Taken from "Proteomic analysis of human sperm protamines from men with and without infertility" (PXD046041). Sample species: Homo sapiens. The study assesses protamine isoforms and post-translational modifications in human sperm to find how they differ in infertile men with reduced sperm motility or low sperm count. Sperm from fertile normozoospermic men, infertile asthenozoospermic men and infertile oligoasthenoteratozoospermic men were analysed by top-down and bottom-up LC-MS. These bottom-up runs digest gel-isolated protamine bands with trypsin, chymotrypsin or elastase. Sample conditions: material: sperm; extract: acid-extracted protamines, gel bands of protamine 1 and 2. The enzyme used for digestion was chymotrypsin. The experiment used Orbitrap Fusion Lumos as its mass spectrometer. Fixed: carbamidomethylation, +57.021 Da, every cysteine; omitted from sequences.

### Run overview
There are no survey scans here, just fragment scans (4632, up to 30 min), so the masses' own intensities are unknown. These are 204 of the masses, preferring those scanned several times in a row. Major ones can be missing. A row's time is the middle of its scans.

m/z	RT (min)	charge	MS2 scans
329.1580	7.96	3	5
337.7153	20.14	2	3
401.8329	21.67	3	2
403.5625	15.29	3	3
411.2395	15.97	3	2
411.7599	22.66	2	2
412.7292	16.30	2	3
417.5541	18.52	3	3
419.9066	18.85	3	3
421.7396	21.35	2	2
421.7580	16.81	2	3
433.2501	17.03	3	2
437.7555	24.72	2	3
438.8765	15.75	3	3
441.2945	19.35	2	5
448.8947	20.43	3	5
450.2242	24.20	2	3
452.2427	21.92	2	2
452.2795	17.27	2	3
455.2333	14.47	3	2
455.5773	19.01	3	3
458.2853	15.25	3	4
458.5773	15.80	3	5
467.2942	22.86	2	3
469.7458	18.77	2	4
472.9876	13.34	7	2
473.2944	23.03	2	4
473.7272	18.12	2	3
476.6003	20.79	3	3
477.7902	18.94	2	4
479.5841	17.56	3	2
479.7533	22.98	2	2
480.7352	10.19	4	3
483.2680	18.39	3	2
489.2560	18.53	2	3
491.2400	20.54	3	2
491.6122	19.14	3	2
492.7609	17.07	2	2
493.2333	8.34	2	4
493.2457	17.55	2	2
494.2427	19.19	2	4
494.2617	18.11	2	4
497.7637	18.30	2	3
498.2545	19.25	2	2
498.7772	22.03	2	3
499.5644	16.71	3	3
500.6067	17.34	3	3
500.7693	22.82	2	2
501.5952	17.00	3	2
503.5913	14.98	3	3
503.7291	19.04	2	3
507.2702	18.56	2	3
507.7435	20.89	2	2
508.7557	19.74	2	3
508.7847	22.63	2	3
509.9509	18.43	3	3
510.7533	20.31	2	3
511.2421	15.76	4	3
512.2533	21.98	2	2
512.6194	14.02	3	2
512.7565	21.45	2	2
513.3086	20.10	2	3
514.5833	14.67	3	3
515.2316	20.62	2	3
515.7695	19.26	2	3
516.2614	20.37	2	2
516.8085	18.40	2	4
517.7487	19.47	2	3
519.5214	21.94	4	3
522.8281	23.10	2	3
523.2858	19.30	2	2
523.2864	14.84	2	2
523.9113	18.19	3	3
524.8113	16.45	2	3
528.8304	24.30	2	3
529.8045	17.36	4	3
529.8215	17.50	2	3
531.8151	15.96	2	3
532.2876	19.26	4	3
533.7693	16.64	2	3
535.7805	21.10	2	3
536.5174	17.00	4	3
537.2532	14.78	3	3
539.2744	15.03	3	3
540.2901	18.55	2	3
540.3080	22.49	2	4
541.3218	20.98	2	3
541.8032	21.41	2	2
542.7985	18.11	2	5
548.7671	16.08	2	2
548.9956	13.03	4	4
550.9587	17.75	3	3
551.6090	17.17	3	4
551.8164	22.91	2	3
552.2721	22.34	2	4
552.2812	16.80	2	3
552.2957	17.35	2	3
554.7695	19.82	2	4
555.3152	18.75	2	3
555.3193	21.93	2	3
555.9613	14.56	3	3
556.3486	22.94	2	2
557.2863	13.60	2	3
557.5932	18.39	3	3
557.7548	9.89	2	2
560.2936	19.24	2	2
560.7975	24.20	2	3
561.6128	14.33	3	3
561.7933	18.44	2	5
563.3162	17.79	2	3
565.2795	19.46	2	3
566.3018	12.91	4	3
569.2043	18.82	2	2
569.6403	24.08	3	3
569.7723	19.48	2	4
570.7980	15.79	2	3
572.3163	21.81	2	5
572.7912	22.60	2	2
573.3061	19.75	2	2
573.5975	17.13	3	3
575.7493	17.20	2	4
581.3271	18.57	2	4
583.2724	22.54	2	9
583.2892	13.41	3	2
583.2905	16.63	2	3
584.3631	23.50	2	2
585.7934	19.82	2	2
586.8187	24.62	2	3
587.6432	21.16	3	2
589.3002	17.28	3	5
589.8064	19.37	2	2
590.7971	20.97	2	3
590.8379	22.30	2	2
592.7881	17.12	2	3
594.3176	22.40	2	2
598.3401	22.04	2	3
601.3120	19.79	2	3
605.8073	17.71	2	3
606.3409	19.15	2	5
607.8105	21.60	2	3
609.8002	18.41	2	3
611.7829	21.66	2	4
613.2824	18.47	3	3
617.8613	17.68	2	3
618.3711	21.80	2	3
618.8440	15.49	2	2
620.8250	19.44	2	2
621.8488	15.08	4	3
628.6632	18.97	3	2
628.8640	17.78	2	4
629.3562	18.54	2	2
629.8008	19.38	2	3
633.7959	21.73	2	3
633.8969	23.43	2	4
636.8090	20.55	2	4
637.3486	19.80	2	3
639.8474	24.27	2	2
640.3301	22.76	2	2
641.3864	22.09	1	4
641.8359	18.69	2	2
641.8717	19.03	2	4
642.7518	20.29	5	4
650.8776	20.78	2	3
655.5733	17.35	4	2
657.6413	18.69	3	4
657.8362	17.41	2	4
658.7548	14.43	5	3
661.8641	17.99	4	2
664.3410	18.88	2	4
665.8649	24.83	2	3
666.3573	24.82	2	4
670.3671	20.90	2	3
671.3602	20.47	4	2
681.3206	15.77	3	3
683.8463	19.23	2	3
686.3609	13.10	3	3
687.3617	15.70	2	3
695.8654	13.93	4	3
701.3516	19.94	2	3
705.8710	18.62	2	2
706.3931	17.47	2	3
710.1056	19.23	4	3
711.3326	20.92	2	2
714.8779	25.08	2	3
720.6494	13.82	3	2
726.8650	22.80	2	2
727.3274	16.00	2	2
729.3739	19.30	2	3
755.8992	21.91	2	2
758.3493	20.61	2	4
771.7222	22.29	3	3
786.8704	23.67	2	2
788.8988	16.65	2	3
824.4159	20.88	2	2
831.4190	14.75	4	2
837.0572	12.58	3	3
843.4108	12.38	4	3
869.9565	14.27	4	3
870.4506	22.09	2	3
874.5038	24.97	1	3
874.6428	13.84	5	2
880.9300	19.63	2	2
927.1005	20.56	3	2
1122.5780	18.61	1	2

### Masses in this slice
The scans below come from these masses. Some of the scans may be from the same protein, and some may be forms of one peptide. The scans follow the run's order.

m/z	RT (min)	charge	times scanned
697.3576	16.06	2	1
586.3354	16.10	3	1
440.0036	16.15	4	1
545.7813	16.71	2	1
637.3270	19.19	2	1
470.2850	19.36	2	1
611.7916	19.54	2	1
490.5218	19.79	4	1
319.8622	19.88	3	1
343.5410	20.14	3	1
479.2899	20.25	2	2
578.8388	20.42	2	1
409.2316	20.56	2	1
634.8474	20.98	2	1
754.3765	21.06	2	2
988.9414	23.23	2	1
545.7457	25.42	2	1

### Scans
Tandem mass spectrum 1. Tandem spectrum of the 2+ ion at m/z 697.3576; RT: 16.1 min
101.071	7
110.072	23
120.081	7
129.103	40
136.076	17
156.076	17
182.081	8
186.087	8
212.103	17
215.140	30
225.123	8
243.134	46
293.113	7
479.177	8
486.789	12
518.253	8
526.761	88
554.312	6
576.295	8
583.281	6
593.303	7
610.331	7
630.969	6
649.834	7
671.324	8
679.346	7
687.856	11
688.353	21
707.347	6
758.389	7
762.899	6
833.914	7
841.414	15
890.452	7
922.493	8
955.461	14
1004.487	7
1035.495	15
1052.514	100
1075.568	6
Candidates, best first:
- EIVPNSAEERLH	0.99
Peaks accounted for:
101.071	7	unknown
110.072	23	Imm-H
120.081	7	unknown
129.103	40	unknown
136.076	17	unknown
156.076	17	y1
182.081	8	unknown
186.087	8	unknown
212.103	17	internal PN
215.140	30	a2
225.123	8	b2-H2O
243.134	46	b2
293.113	7	unknown
479.177	8	unknown
486.789	12	unknown
518.253	8	unknown
526.761	88	y9(2+)
554.312	6	unknown
576.295	8	y10(2+)
583.281	6	unknown
593.303	7	unknown
610.331	7	unknown
630.969	6	unknown
649.834	7	unknown
671.324	8	unknown
679.346	7	unknown
687.856	11	unknown
688.353	21	p-H2O(2+)
707.347	6	unknown
758.389	7	unknown
762.899	6	unknown
833.914	7	unknown
841.414	15	y7
890.452	7	unknown
922.493	8	unknown
955.461	14	y8
1004.487	7	unknown
1035.495	15	y9-NH3
1052.514	100	y9
1075.568	6	unknown

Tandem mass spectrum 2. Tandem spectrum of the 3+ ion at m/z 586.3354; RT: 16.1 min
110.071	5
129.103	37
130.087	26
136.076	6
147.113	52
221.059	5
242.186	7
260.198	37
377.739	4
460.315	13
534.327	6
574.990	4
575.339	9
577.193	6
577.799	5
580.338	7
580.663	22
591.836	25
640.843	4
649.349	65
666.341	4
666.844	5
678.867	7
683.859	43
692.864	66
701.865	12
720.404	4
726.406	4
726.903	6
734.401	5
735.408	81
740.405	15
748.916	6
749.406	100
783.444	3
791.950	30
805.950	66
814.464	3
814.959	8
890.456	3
Candidates, best first:
- KRIARELAEDDSILK	0.99
Peaks accounted for:
110.071	5	unknown
129.103	37	y1-H2O
130.087	26	y1-NH3
136.076	6	unknown
147.113	52	y1
221.059	5	unknown
242.186	7	y2-H2O
260.198	37	y2
377.739	4	b6(2+)
460.315	13	y4
534.327	6	b9(2+)
574.990	4	unknown
575.339	9	y5
577.193	6	unknown
577.799	5	unknown
580.338	7	p-H2O(3+)
580.663	22	p-NH3(3+)
591.836	25	b10(2+)
640.843	4	unknown
649.349	65	b11(2+)
666.341	4	unknown
666.844	5	unknown
678.867	7	unknown
683.859	43	b12-H2O(2+)
692.864	66	b12(2+)
701.865	12	unknown
720.404	4	unknown
726.406	4	unknown
726.903	6	unknown
734.401	5	unknown
735.408	81	unknown
740.405	15	b13-H2O(2+)
748.916	6	unknown
749.406	100	b13(2+)
783.444	3	unknown
791.950	30	unknown
805.950	66	b14(2+)
814.464	3	unknown
814.959	8	y14(2+)
890.456	3	y8

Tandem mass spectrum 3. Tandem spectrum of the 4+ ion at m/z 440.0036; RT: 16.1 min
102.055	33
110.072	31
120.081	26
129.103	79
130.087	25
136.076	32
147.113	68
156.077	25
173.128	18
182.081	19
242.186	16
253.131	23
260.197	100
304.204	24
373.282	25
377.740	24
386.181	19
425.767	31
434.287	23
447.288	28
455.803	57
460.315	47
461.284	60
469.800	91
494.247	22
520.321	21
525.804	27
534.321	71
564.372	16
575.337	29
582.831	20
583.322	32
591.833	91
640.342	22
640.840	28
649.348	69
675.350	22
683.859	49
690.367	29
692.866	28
The same neutral mass as scan 2, in a different charge state and at about the same time. Shared peaks include scan 2's b9(2+), b10(2+), b11(2+), b12(2+), y1, y2, y4 and y5.
Candidates, best first:
- KRIARELAEDDSILK	0.99
Peaks accounted for:
102.055	33	Imm-E
110.072	31	unknown
120.081	26	unknown
129.103	79	y1-H2O
130.087	25	y1-NH3
136.076	32	unknown
147.113	68	y1
156.077	25	unknown
173.128	18	unknown
182.081	19	unknown
242.186	16	y2-H2O
253.131	23	unknown
260.197	100	y2
304.204	24	unknown
373.282	25	y3
377.740	24	b6(2+)
386.181	19	unknown
425.767	31	b7-NH3(2+)
434.287	23	unknown
447.288	28	unknown
455.803	57	unknown
460.315	47	y4
461.284	60	b8-NH3(2+)
469.800	91	b8(2+)
494.247	22	unknown
520.321	21	unknown
525.804	27	b9-NH3(2+)
534.321	71	b9(2+)
564.372	16	unknown
575.337	29	y5
582.831	20	b10-H2O(2+)
583.322	32	b10-NH3(2+)
591.833	91	b10(2+)
640.342	22	b11-H2O(2+)
640.840	28	b11-NH3(2+)
649.348	69	b11(2+)
675.350	22	unknown
683.859	49	b12-H2O(2+)
690.367	29	y6
692.866	28	b12(2+)

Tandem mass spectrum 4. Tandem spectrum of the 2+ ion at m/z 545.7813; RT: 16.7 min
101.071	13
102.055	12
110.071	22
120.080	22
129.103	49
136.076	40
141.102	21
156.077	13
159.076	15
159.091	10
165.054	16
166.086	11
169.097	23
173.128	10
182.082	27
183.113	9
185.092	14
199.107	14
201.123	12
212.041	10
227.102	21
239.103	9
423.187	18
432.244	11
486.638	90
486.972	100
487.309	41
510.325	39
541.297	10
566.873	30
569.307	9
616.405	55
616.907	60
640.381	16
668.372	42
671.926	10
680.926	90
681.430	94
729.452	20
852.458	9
Candidates, best first:
- RPVDTVPSGY	0.85
Peaks accounted for:
101.071	13	unknown
102.055	12	unknown
110.071	22	unknown
120.080	22	unknown
129.103	49	unknown
136.076	40	Imm-Y
141.102	21	unknown
156.077	13	unknown
159.076	15	unknown
159.091	10	unknown
165.054	16	unknown
166.086	11	unknown
169.097	23	unknown
173.128	10	unknown
182.082	27	y1
183.113	9	unknown
185.092	14	unknown
199.107	14	unknown
201.123	12	unknown
212.041	10	unknown
227.102	21	unknown
239.103	9	y2
423.187	18	y4
432.244	11	unknown
486.638	90	unknown
486.972	100	unknown
487.309	41	unknown
510.325	39	unknown
541.297	10	unknown
566.873	30	unknown
569.307	9	b5
616.405	55	unknown
616.907	60	unknown
640.381	16	a6
668.372	42	b6
671.926	10	unknown
680.926	90	unknown
681.430	94	unknown
729.452	20	unknown
852.458	9	b8

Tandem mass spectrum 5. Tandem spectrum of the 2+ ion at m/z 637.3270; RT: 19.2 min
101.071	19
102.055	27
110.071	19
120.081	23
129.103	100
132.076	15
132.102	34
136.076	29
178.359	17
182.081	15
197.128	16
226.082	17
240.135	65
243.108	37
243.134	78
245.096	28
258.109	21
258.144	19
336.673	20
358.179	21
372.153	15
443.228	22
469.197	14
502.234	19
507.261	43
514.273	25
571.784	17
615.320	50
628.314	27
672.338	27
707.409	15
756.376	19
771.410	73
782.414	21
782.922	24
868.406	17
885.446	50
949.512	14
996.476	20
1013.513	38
Candidates, best first:
- KEPM[Oxidation]IGVNQEL	0.99
Peaks accounted for:
101.071	19	Imm-Q
102.055	27	Imm-E
110.071	19	unknown
120.081	23	unknown
129.103	100	unknown
132.076	15	unknown
132.102	34	y1
136.076	29	unknown
178.359	17	unknown
182.081	15	unknown
197.128	16	unknown
226.082	17	unknown
240.135	65	b2-H2O
243.108	37	internal NQ
243.134	78	y2-H2O
245.096	28	internal PM[Oxidation]
258.109	21	internal QE
258.144	19	b2
336.673	20	b6(2+)
358.179	21	internal PM[Oxidation]I
372.153	15	internal NQE
443.228	22	b8(2+)
469.197	14	unknown
502.234	19	b4
507.261	43	b9(2+)
514.273	25	internal PM[Oxidation]IGV
571.784	17	b10(2+)
615.320	50	b5
628.314	27	p-H2O(2+)
672.338	27	b6
707.409	15	b7-CH4SO
756.376	19	unknown
771.410	73	b7
782.414	21	unknown
782.922	24	unknown
868.406	17	unknown
885.446	50	b8
949.512	14	b9-CH4SO
996.476	20	b9-NH3
1013.513	38	b9

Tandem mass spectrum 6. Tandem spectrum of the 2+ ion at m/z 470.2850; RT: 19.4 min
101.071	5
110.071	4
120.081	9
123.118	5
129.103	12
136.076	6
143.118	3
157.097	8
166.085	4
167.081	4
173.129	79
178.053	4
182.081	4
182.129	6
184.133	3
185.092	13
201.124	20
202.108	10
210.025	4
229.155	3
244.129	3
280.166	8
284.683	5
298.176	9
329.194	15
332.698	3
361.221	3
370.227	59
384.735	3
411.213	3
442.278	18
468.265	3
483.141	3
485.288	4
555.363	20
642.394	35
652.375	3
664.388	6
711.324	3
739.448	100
Candidates, best first:
- TVPSLLGPR	0.99
Peaks accounted for:
101.071	5	unknown
110.071	4	unknown
120.081	9	unknown
123.118	5	unknown
129.103	12	unknown
136.076	6	unknown
143.118	3	unknown
157.097	8	internal PS-CO
166.085	4	unknown
167.081	4	internal PS-H2O
173.129	79	a2
178.053	4	unknown
182.081	4	unknown
182.129	6	unknown
184.133	3	unknown
185.092	13	internal PS
201.124	20	b2
202.108	10	unknown
210.025	4	unknown
229.155	3	unknown
244.129	3	unknown
280.166	8	b3-H2O
284.683	5	unknown
298.176	9	b3
329.194	15	y3
332.698	3	unknown
361.221	3	y7-H2O(2+)
370.227	59	y7(2+)
384.735	3	unknown
411.213	3	unknown
442.278	18	y4
468.265	3	unknown
483.141	3	unknown
485.288	4	unknown
555.363	20	y5
642.394	35	y6
652.375	3	unknown
664.388	6	unknown
711.324	3	unknown
739.448	100	y7

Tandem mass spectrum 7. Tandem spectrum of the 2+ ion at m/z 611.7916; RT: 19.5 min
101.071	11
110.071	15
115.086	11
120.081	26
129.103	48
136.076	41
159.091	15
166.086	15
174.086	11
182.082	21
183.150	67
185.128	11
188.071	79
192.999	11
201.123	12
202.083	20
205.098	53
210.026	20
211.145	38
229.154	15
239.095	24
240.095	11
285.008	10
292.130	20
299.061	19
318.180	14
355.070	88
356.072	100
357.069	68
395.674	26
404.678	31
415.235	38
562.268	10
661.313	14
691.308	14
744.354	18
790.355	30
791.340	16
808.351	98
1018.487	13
Candidates, best first:
- NSEKTTM[Oxidation]PLW	0.99
Peaks accounted for:
101.071	11	unknown
110.071	15	unknown
115.086	11	unknown
120.081	26	unknown
129.103	48	unknown
136.076	41	unknown
159.091	15	Imm-W
166.086	15	unknown
174.086	11	a2
182.082	21	unknown
183.150	67	unknown
185.128	11	unknown
188.071	79	unknown
192.999	11	unknown
201.123	12	unknown
202.083	20	b2
205.098	53	y1
210.026	20	unknown
211.145	38	unknown
229.154	15	unknown
239.095	24	unknown
240.095	11	unknown
285.008	10	unknown
292.130	20	unknown
299.061	19	unknown
318.180	14	y2
355.070	88	unknown
356.072	100	unknown
357.069	68	unknown
395.674	26	b7-H2O(2+)
404.678	31	b7(2+)
415.235	38	y3
562.268	10	y4
661.313	14	b6
691.308	14	unknown
744.354	18	b7-CH4SO
790.355	30	unknown
791.340	16	unknown
808.351	98	b7
1018.487	13	b9

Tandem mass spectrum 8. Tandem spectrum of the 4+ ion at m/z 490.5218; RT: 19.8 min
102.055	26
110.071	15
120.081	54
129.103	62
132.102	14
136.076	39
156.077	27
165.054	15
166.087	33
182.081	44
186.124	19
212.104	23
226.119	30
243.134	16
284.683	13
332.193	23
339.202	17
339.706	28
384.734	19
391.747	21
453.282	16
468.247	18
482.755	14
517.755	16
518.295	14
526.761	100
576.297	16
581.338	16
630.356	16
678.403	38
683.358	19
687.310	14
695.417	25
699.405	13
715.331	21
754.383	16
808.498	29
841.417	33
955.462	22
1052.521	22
Relative to scan 1, the neutral mass is about 565.36 Da heavier. Recurring here: that scan's y1, y7, y8, y9, y9(2+) and y10(2+). Moved by the same mass: that scan's b2 to 808.498 (b7 here).
Candidates, best first:
- KVPQLEIVPNSAEERLH	0.99
Peaks accounted for:
102.055	26	Imm-E
110.071	15	Imm-H
120.081	54	unknown
129.103	62	unknown
132.102	14	unknown
136.076	39	unknown
156.077	27	y1
165.054	15	unknown
166.087	33	unknown
182.081	44	unknown
186.124	19	unknown
212.104	23	unknown
226.119	30	unknown
243.134	16	unknown
284.683	13	unknown
332.193	23	unknown
339.202	17	b6-H2O(2+)
339.706	28	unknown
384.734	19	unknown
391.747	21	unknown
453.282	16	b4
468.247	18	internal PQLE
482.755	14	unknown
517.755	16	y9-H2O(2+)
518.295	14	unknown
526.761	100	y9(2+)
576.297	16	y10(2+)
581.338	16	unknown
630.356	16	b12-NH3(2+)
678.403	38	unknown
683.358	19	y5
687.310	14	unknown
695.417	25	b6
699.405	13	unknown
715.331	21	unknown
754.383	16	y6
808.498	29	b7
841.417	33	y7
955.462	22	y8
1052.521	22	y9

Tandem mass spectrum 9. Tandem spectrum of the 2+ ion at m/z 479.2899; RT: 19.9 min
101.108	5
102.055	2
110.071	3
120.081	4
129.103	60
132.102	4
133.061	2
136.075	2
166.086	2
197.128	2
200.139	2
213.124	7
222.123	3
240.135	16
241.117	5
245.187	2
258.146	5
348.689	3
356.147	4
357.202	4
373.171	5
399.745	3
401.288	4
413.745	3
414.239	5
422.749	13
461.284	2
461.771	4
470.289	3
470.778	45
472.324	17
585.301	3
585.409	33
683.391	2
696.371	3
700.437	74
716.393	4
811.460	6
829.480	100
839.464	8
Candidates, best first:
- KEDLARLL	0.99
Peaks accounted for:
101.108	5	a1
102.055	2	Imm-E
110.071	3	unknown
120.081	4	unknown
129.103	60	unknown
132.102	4	y1
133.061	2	unknown
136.075	2	unknown
166.086	2	unknown
197.128	2	unknown
200.139	2	unknown
213.124	7	unknown
222.123	3	unknown
240.135	16	b2-H2O
241.117	5	b2-NH3
245.187	2	y2
258.146	5	b2
348.689	3	b6-NH3(2+)
356.147	4	b3-NH3
357.202	4	b6(2+)
373.171	5	b3
399.745	3	unknown
401.288	4	y3
413.745	3	b7(2+)
414.239	5	unknown
422.749	13	unknown
461.284	2	unknown
461.771	4	unknown
470.289	3	p-H2O(2+)
470.778	45	p-NH3(2+)
472.324	17	y4
585.301	3	unknown
585.409	33	y5
683.391	2	unknown
696.371	3	b6-NH3
700.437	74	y6
716.393	4	unknown
811.460	6	unknown
829.480	100	y7
839.464	8	unknown

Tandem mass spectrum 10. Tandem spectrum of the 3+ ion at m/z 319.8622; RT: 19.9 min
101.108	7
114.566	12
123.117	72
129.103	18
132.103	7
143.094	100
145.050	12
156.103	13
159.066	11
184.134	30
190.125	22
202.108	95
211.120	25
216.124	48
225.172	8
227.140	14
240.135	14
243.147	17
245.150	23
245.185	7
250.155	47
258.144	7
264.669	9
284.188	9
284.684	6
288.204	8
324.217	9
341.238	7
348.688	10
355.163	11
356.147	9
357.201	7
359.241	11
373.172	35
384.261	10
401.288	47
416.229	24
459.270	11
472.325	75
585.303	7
Same neutral mass as scan 9, at another charge and at about the same time. Recurring here: scan 9's b2, b3, b6(2+), y1, y2, y3 and y4.
Candidates, best first:
- KEDLARLL	0.99
Peaks accounted for:
101.108	7	a1
114.566	12	unknown
123.117	72	unknown
129.103	18	unknown
132.103	7	y1
143.094	100	unknown
145.050	12	unknown
156.103	13	unknown
159.066	11	unknown
184.134	30	unknown
190.125	22	unknown
202.108	95	unknown
211.120	25	unknown
216.124	48	unknown
225.172	8	unknown
227.140	14	unknown
240.135	14	b2-H2O
243.147	17	unknown
245.150	23	unknown
245.185	7	y2
250.155	47	unknown
258.144	7	b2
264.669	9	unknown
284.188	9	unknown
284.684	6	unknown
288.204	8	unknown
324.217	9	unknown
341.238	7	unknown
348.688	10	b6-NH3(2+)
355.163	11	b3-H2O
356.147	9	b3-NH3
357.201	7	b6(2+)
359.241	11	unknown
373.172	35	b3
384.261	10	y3-NH3
401.288	47	y3
416.229	24	unknown
459.270	11	unknown
472.325	75	y4
585.303	7	unknown

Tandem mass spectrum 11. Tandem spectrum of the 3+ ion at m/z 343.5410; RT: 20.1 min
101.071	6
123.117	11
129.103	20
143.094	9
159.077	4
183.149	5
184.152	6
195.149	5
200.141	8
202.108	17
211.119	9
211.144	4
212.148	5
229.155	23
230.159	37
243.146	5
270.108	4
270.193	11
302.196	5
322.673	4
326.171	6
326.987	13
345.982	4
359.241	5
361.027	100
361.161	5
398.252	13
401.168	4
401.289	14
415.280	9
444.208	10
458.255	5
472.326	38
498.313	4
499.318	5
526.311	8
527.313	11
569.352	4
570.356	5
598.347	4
Relative to scan 9, the neutral mass is about 71.04 Da heavier. The peaks in common include that scan's y3 and y4. Moved by the same mass: that scan's b3 to 444.208 (b4 here).
Candidates, best first:
- AKEDLARLL	0.85
Peaks accounted for:
101.071	6	unknown
123.117	11	unknown
129.103	20	unknown
143.094	9	unknown
159.077	4	unknown
183.149	5	unknown
184.152	6	unknown
195.149	5	unknown
200.141	8	b2
202.108	17	unknown
211.119	9	unknown
211.144	4	unknown
212.148	5	unknown
229.155	23	unknown
230.159	37	unknown
243.146	5	unknown
270.108	4	unknown
270.193	11	unknown
302.196	5	unknown
322.673	4	unknown
326.171	6	unknown
326.987	13	unknown
345.982	4	unknown
359.241	5	unknown
361.027	100	unknown
361.161	5	unknown
398.252	13	unknown
401.168	4	unknown
401.289	14	y3
415.280	9	unknown
444.208	10	b4
458.255	5	unknown
472.326	38	y4
498.313	4	unknown
499.318	5	unknown
526.311	8	unknown
527.313	11	unknown
569.352	4	unknown
570.356	5	unknown
598.347	4	unknown

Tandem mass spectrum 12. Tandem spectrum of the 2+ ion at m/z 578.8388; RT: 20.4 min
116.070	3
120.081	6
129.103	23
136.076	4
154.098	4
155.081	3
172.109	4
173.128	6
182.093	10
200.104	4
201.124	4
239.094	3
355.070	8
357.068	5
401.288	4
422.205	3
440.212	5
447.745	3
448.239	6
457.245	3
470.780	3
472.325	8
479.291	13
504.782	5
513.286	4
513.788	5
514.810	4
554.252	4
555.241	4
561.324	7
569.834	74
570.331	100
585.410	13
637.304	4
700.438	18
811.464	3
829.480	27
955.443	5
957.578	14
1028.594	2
Compared with scan 9, this peptide measures about 199.10 Da heavier. The peaks in common include scan 9's y3, y4, y5, y6 and y7. Shifted by that mass: that scan's b2 to 457.245 (b4 here).
Candidates, best first:
- QAKEDLARLL	0.99
Peaks accounted for:
116.070	3	unknown
120.081	6	unknown
129.103	23	unknown
136.076	4	unknown
154.098	4	unknown
155.081	3	unknown
172.109	4	a2
173.128	6	unknown
182.093	10	b2-H2O
200.104	4	b2
201.124	4	unknown
239.094	3	unknown
355.070	8	unknown
357.068	5	unknown
401.288	4	y3
422.205	3	unknown
440.212	5	b4-NH3
447.745	3	b8-H2O(2+)
448.239	6	b8-NH3(2+)
457.245	3	b4
470.780	3	y8-NH3(2+)
472.325	8	y4
479.291	13	y8(2+)
504.782	5	b9-NH3(2+)
513.286	4	unknown
513.788	5	unknown
514.810	4	y9(2+)
554.252	4	unknown
555.241	4	b5-NH3
561.324	7	unknown
569.834	74	p-H2O(2+)
570.331	100	p-NH3(2+)
585.410	13	y5
637.304	4	unknown
700.438	18	y6
811.464	3	y7-H2O
829.480	27	y7
955.443	5	unknown
957.578	14	y8
1028.594	2	unknown

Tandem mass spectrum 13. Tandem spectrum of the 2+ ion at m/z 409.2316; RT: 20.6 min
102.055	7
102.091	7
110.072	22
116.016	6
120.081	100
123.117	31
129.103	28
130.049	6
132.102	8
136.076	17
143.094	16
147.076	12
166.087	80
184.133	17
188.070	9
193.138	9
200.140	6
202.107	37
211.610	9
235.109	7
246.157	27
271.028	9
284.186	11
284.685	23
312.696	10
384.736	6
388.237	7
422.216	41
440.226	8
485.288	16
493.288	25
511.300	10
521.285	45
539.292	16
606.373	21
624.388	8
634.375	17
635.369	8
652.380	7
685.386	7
Candidates, best first:
- KHSSVLF	0.45
- EGPRVIF	0.10
- EGPRVLF	0.10
Peaks accounted for (best match):
102.055	7	unknown
102.091	7	unknown
110.072	22	Imm-H
116.016	6	unknown
120.081	100	Imm-F
123.117	31	unknown
129.103	28	unknown
130.049	6	unknown
132.102	8	unknown
136.076	17	unknown
143.094	16	unknown
147.076	12	unknown
166.087	80	y1
184.133	17	unknown
188.070	9	unknown
193.138	9	unknown
200.140	6	unknown
202.107	37	unknown
211.610	9	b4-H2O(2+)
235.109	7	unknown
246.157	27	unknown
271.028	9	unknown
284.186	11	unknown
284.685	23	unknown
312.696	10	unknown
384.736	6	unknown
388.237	7	unknown
422.216	41	b4-H2O
440.226	8	b4
485.288	16	unknown
493.288	25	unknown
511.300	10	a5
521.285	45	b5-H2O
539.292	16	b5
606.373	21	unknown
624.388	8	unknown
634.375	17	b6-H2O
635.369	8	unknown
652.380	7	b6
685.386	7	unknown

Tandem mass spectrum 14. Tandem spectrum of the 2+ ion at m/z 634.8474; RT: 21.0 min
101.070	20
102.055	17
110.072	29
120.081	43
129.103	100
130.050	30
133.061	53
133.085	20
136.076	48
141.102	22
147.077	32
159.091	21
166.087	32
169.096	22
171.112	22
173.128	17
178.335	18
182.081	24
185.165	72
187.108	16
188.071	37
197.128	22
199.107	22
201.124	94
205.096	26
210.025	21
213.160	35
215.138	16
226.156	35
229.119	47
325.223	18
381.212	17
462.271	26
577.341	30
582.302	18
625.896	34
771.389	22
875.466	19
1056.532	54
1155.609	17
Candidates, best first:
- IVGSTSFPVKAY	0.90
Peaks accounted for:
101.070	20	unknown
102.055	17	unknown
110.072	29	unknown
120.081	43	Imm-F
129.103	100	unknown
130.050	30	unknown
133.061	53	unknown
133.085	20	unknown
136.076	48	Imm-Y
141.102	22	unknown
147.077	32	unknown
159.091	21	unknown
166.087	32	unknown
169.096	22	unknown
171.112	22	unknown
173.128	17	unknown
178.335	18	unknown
182.081	24	y1
185.165	72	a2
187.108	16	unknown
188.071	37	unknown
197.128	22	unknown
199.107	22	unknown
201.124	94	unknown
205.096	26	unknown
210.025	21	unknown
213.160	35	b2
215.138	16	unknown
226.156	35	unknown
229.119	47	unknown
325.223	18	internal PVK
381.212	17	y3
462.271	26	y4-H2O
577.341	30	y5
582.302	18	unknown
625.896	34	unknown
771.389	22	b8-H2O
875.466	19	unknown
1056.532	54	y10
1155.609	17	y11

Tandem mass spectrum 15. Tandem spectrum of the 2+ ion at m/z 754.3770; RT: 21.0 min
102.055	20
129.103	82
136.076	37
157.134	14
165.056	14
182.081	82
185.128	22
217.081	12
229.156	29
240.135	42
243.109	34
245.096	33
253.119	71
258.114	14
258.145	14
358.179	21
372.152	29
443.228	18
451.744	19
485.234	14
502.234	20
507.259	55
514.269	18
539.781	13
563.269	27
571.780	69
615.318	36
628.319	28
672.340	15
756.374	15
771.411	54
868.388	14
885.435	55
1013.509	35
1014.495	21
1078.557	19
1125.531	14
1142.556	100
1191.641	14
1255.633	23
Against scan 5, this peptide measures about 234.10 Da heavier. Shared peaks include that scan's b4, b5, b6, b7, b8(2+), b9, b9(2+) and b10(2+).
Candidates, best first:
- KEPM[Oxidation]IGVNQELAY	0.99
Peaks accounted for:
102.055	20	Imm-E
129.103	82	unknown
136.076	37	Imm-Y
157.134	14	internal LA-CO
165.056	14	unknown
182.081	82	y1
185.128	22	internal LA
217.081	12	unknown
229.156	29	unknown
240.135	42	b2-H2O
243.109	34	internal NQ
245.096	33	internal PM[Oxidation]
253.119	71	y2
258.114	14	unknown
258.145	14	b2
358.179	21	internal PM[Oxidation]I
372.152	29	internal NQE
443.228	18	b8(2+)
451.744	19	unknown
485.234	14	internal NQEL
502.234	20	b4
507.259	55	b9(2+)
514.269	18	internal PM[Oxidation]IGV
539.781	13	unknown
563.269	27	b10-NH3(2+)
571.780	69	b10(2+)
615.318	36	b5
628.319	28	b11(2+)
672.340	15	b6
756.374	15	unknown
771.411	54	b7
868.388	14	unknown
885.435	55	unknown
1013.509	35	b9
1014.495	21	unknown
1078.557	19	b10-CH4SO
1125.531	14	b10-NH3
1142.556	100	b10
1191.641	14	b11-CH4SO
1255.633	23	b11

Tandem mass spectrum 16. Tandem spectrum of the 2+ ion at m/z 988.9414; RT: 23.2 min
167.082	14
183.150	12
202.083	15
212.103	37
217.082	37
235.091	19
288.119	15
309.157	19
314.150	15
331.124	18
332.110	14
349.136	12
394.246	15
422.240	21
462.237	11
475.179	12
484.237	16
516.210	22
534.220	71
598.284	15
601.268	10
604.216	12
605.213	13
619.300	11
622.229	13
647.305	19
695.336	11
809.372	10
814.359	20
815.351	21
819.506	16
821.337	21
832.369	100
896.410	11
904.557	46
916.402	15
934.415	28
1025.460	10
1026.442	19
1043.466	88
Candidates, best first:
- TDAPSFSDIPNPIGSENSE	0.90
Peaks accounted for:
167.082	14	unknown
183.150	12	unknown
202.083	15	internal NS
212.103	37	internal PN
217.082	37	b2
235.091	19	y2
288.119	15	b3
309.157	19	internal PNP
314.150	15	unknown
331.124	18	y3-H2O
332.110	14	y3-NH3
349.136	12	y3
394.246	15	unknown
422.240	21	internal IPNP
462.237	11	unknown
475.179	12	unknown
484.237	16	internal PIGSE
516.210	22	unknown
534.220	71	internal PSFSD
598.284	15	internal PIGSEN
601.268	10	b6-H2O
604.216	12	y6-H2O
605.213	13	y6-NH3
619.300	11	unknown
622.229	13	y6
647.305	19	internal PSFSDI
695.336	11	unknown
809.372	10	unknown
814.359	20	y8-H2O
815.351	21	y8-NH3
819.506	16	unknown
821.337	21	b8
832.369	100	y8
896.410	11	unknown
904.557	46	unknown
916.402	15	b9-H2O
934.415	28	b9
1025.460	10	y10-H2O
1026.442	19	y10-NH3
1043.466	88	y10

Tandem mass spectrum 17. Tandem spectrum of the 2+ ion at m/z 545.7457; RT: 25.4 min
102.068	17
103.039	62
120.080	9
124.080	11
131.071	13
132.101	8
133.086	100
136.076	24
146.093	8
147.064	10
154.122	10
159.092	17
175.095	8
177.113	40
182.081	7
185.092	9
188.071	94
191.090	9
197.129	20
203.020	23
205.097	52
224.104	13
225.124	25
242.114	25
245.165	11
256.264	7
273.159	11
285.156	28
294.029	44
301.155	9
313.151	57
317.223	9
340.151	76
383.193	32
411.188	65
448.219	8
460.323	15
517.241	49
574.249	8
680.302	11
Candidates, best first:
- [Gln->pyro-Glu]-QLDAYPSGAW	0.95
Peaks accounted for:
102.068	17	unknown
103.039	62	unknown
120.080	9	unknown
124.080	11	unknown
131.071	13	unknown
132.101	8	unknown
133.086	100	unknown
136.076	24	Imm-Y
146.093	8	unknown
147.064	10	unknown
154.122	10	unknown
159.092	17	Imm-W
175.095	8	unknown
177.113	40	unknown
182.081	7	unknown
185.092	9	unknown
188.071	94	unknown
191.090	9	unknown
197.129	20	a2
203.020	23	unknown
205.097	52	y1
224.104	13	internal PSG-H2O
225.124	25	b2
242.114	25	internal PSG
245.165	11	unknown
256.264	7	unknown
273.159	11	unknown
285.156	28	unknown
294.029	44	unknown
301.155	9	unknown
313.151	57	internal PSGA
317.223	9	unknown
340.151	76	b3
383.193	32	a4
411.188	65	b4
448.219	8	unknown
460.323	15	unknown
517.241	49	y5
574.249	8	b5
680.302	11	y6

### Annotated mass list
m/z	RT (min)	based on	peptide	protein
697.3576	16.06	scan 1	EIVPNSAEERLH	CSN1S1 of Bos taurus, a contaminant
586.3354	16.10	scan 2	KRIARELAEDDSILK	ATP5ME
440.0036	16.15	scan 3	KRIARELAEDDSILK	ATP5ME
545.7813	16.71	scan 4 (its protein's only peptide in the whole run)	RPVDTVPSGY	SPEM3 (rests on one peptide)
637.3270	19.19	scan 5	KEPM[Oxidation]IGVNQEL	CSN1S1 of Bos taurus, a contaminant
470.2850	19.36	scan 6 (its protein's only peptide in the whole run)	TVPSLLGPR	CIMAP1B (rests on one peptide)
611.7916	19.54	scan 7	NSEKTTM[Oxidation]PLW	CSN1S1 of Bos taurus, a contaminant
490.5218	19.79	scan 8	KVPQLEIVPNSAEERLH	CSN1S1 of Bos taurus, a contaminant
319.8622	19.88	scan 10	KEDLARLL	KRT1 (or a close relative), a contaminant
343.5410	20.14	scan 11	AKEDLARLL	KRT1 (or a close relative), a contaminant
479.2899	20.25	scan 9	KEDLARLL	KRT1 (or a close relative), a contaminant
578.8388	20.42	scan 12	QAKEDLARLL	KRT1 (or a close relative), a contaminant
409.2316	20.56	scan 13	KHSSVLF (only a guess)	-
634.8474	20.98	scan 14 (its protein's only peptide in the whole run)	IVGSTSFPVKAY	ZPBP (rests on one peptide)
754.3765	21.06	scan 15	KEPM[Oxidation]IGVNQELAY	CSN1S1 of Bos taurus, a contaminant
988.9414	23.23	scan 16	TDAPSFSDIPNPIGSENSE	CSN1S1 of Bos taurus, a contaminant
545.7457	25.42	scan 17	[Gln->pyro-Glu]-QLDAYPSGAW	CSN1S1 of Bos taurus, a contaminant

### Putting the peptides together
- Scans 1, 5, 7, 8, 15, 16 and 17: 7 peptides of Alpha-S1-casein (CSN1S1, P02662, Bos taurus), a common contaminant. These scans cover residues 120-136, 147-159, 170-179 and 189-214 of its 214 residues.
- Scans 9, 10, 11 and 12: 3 peptides of Keratin, type II cytoskeletal 1 (KRT1, P04264), a common contaminant. These scans cover residues 453-462 of its 644 residues. Each could also come from a close relative.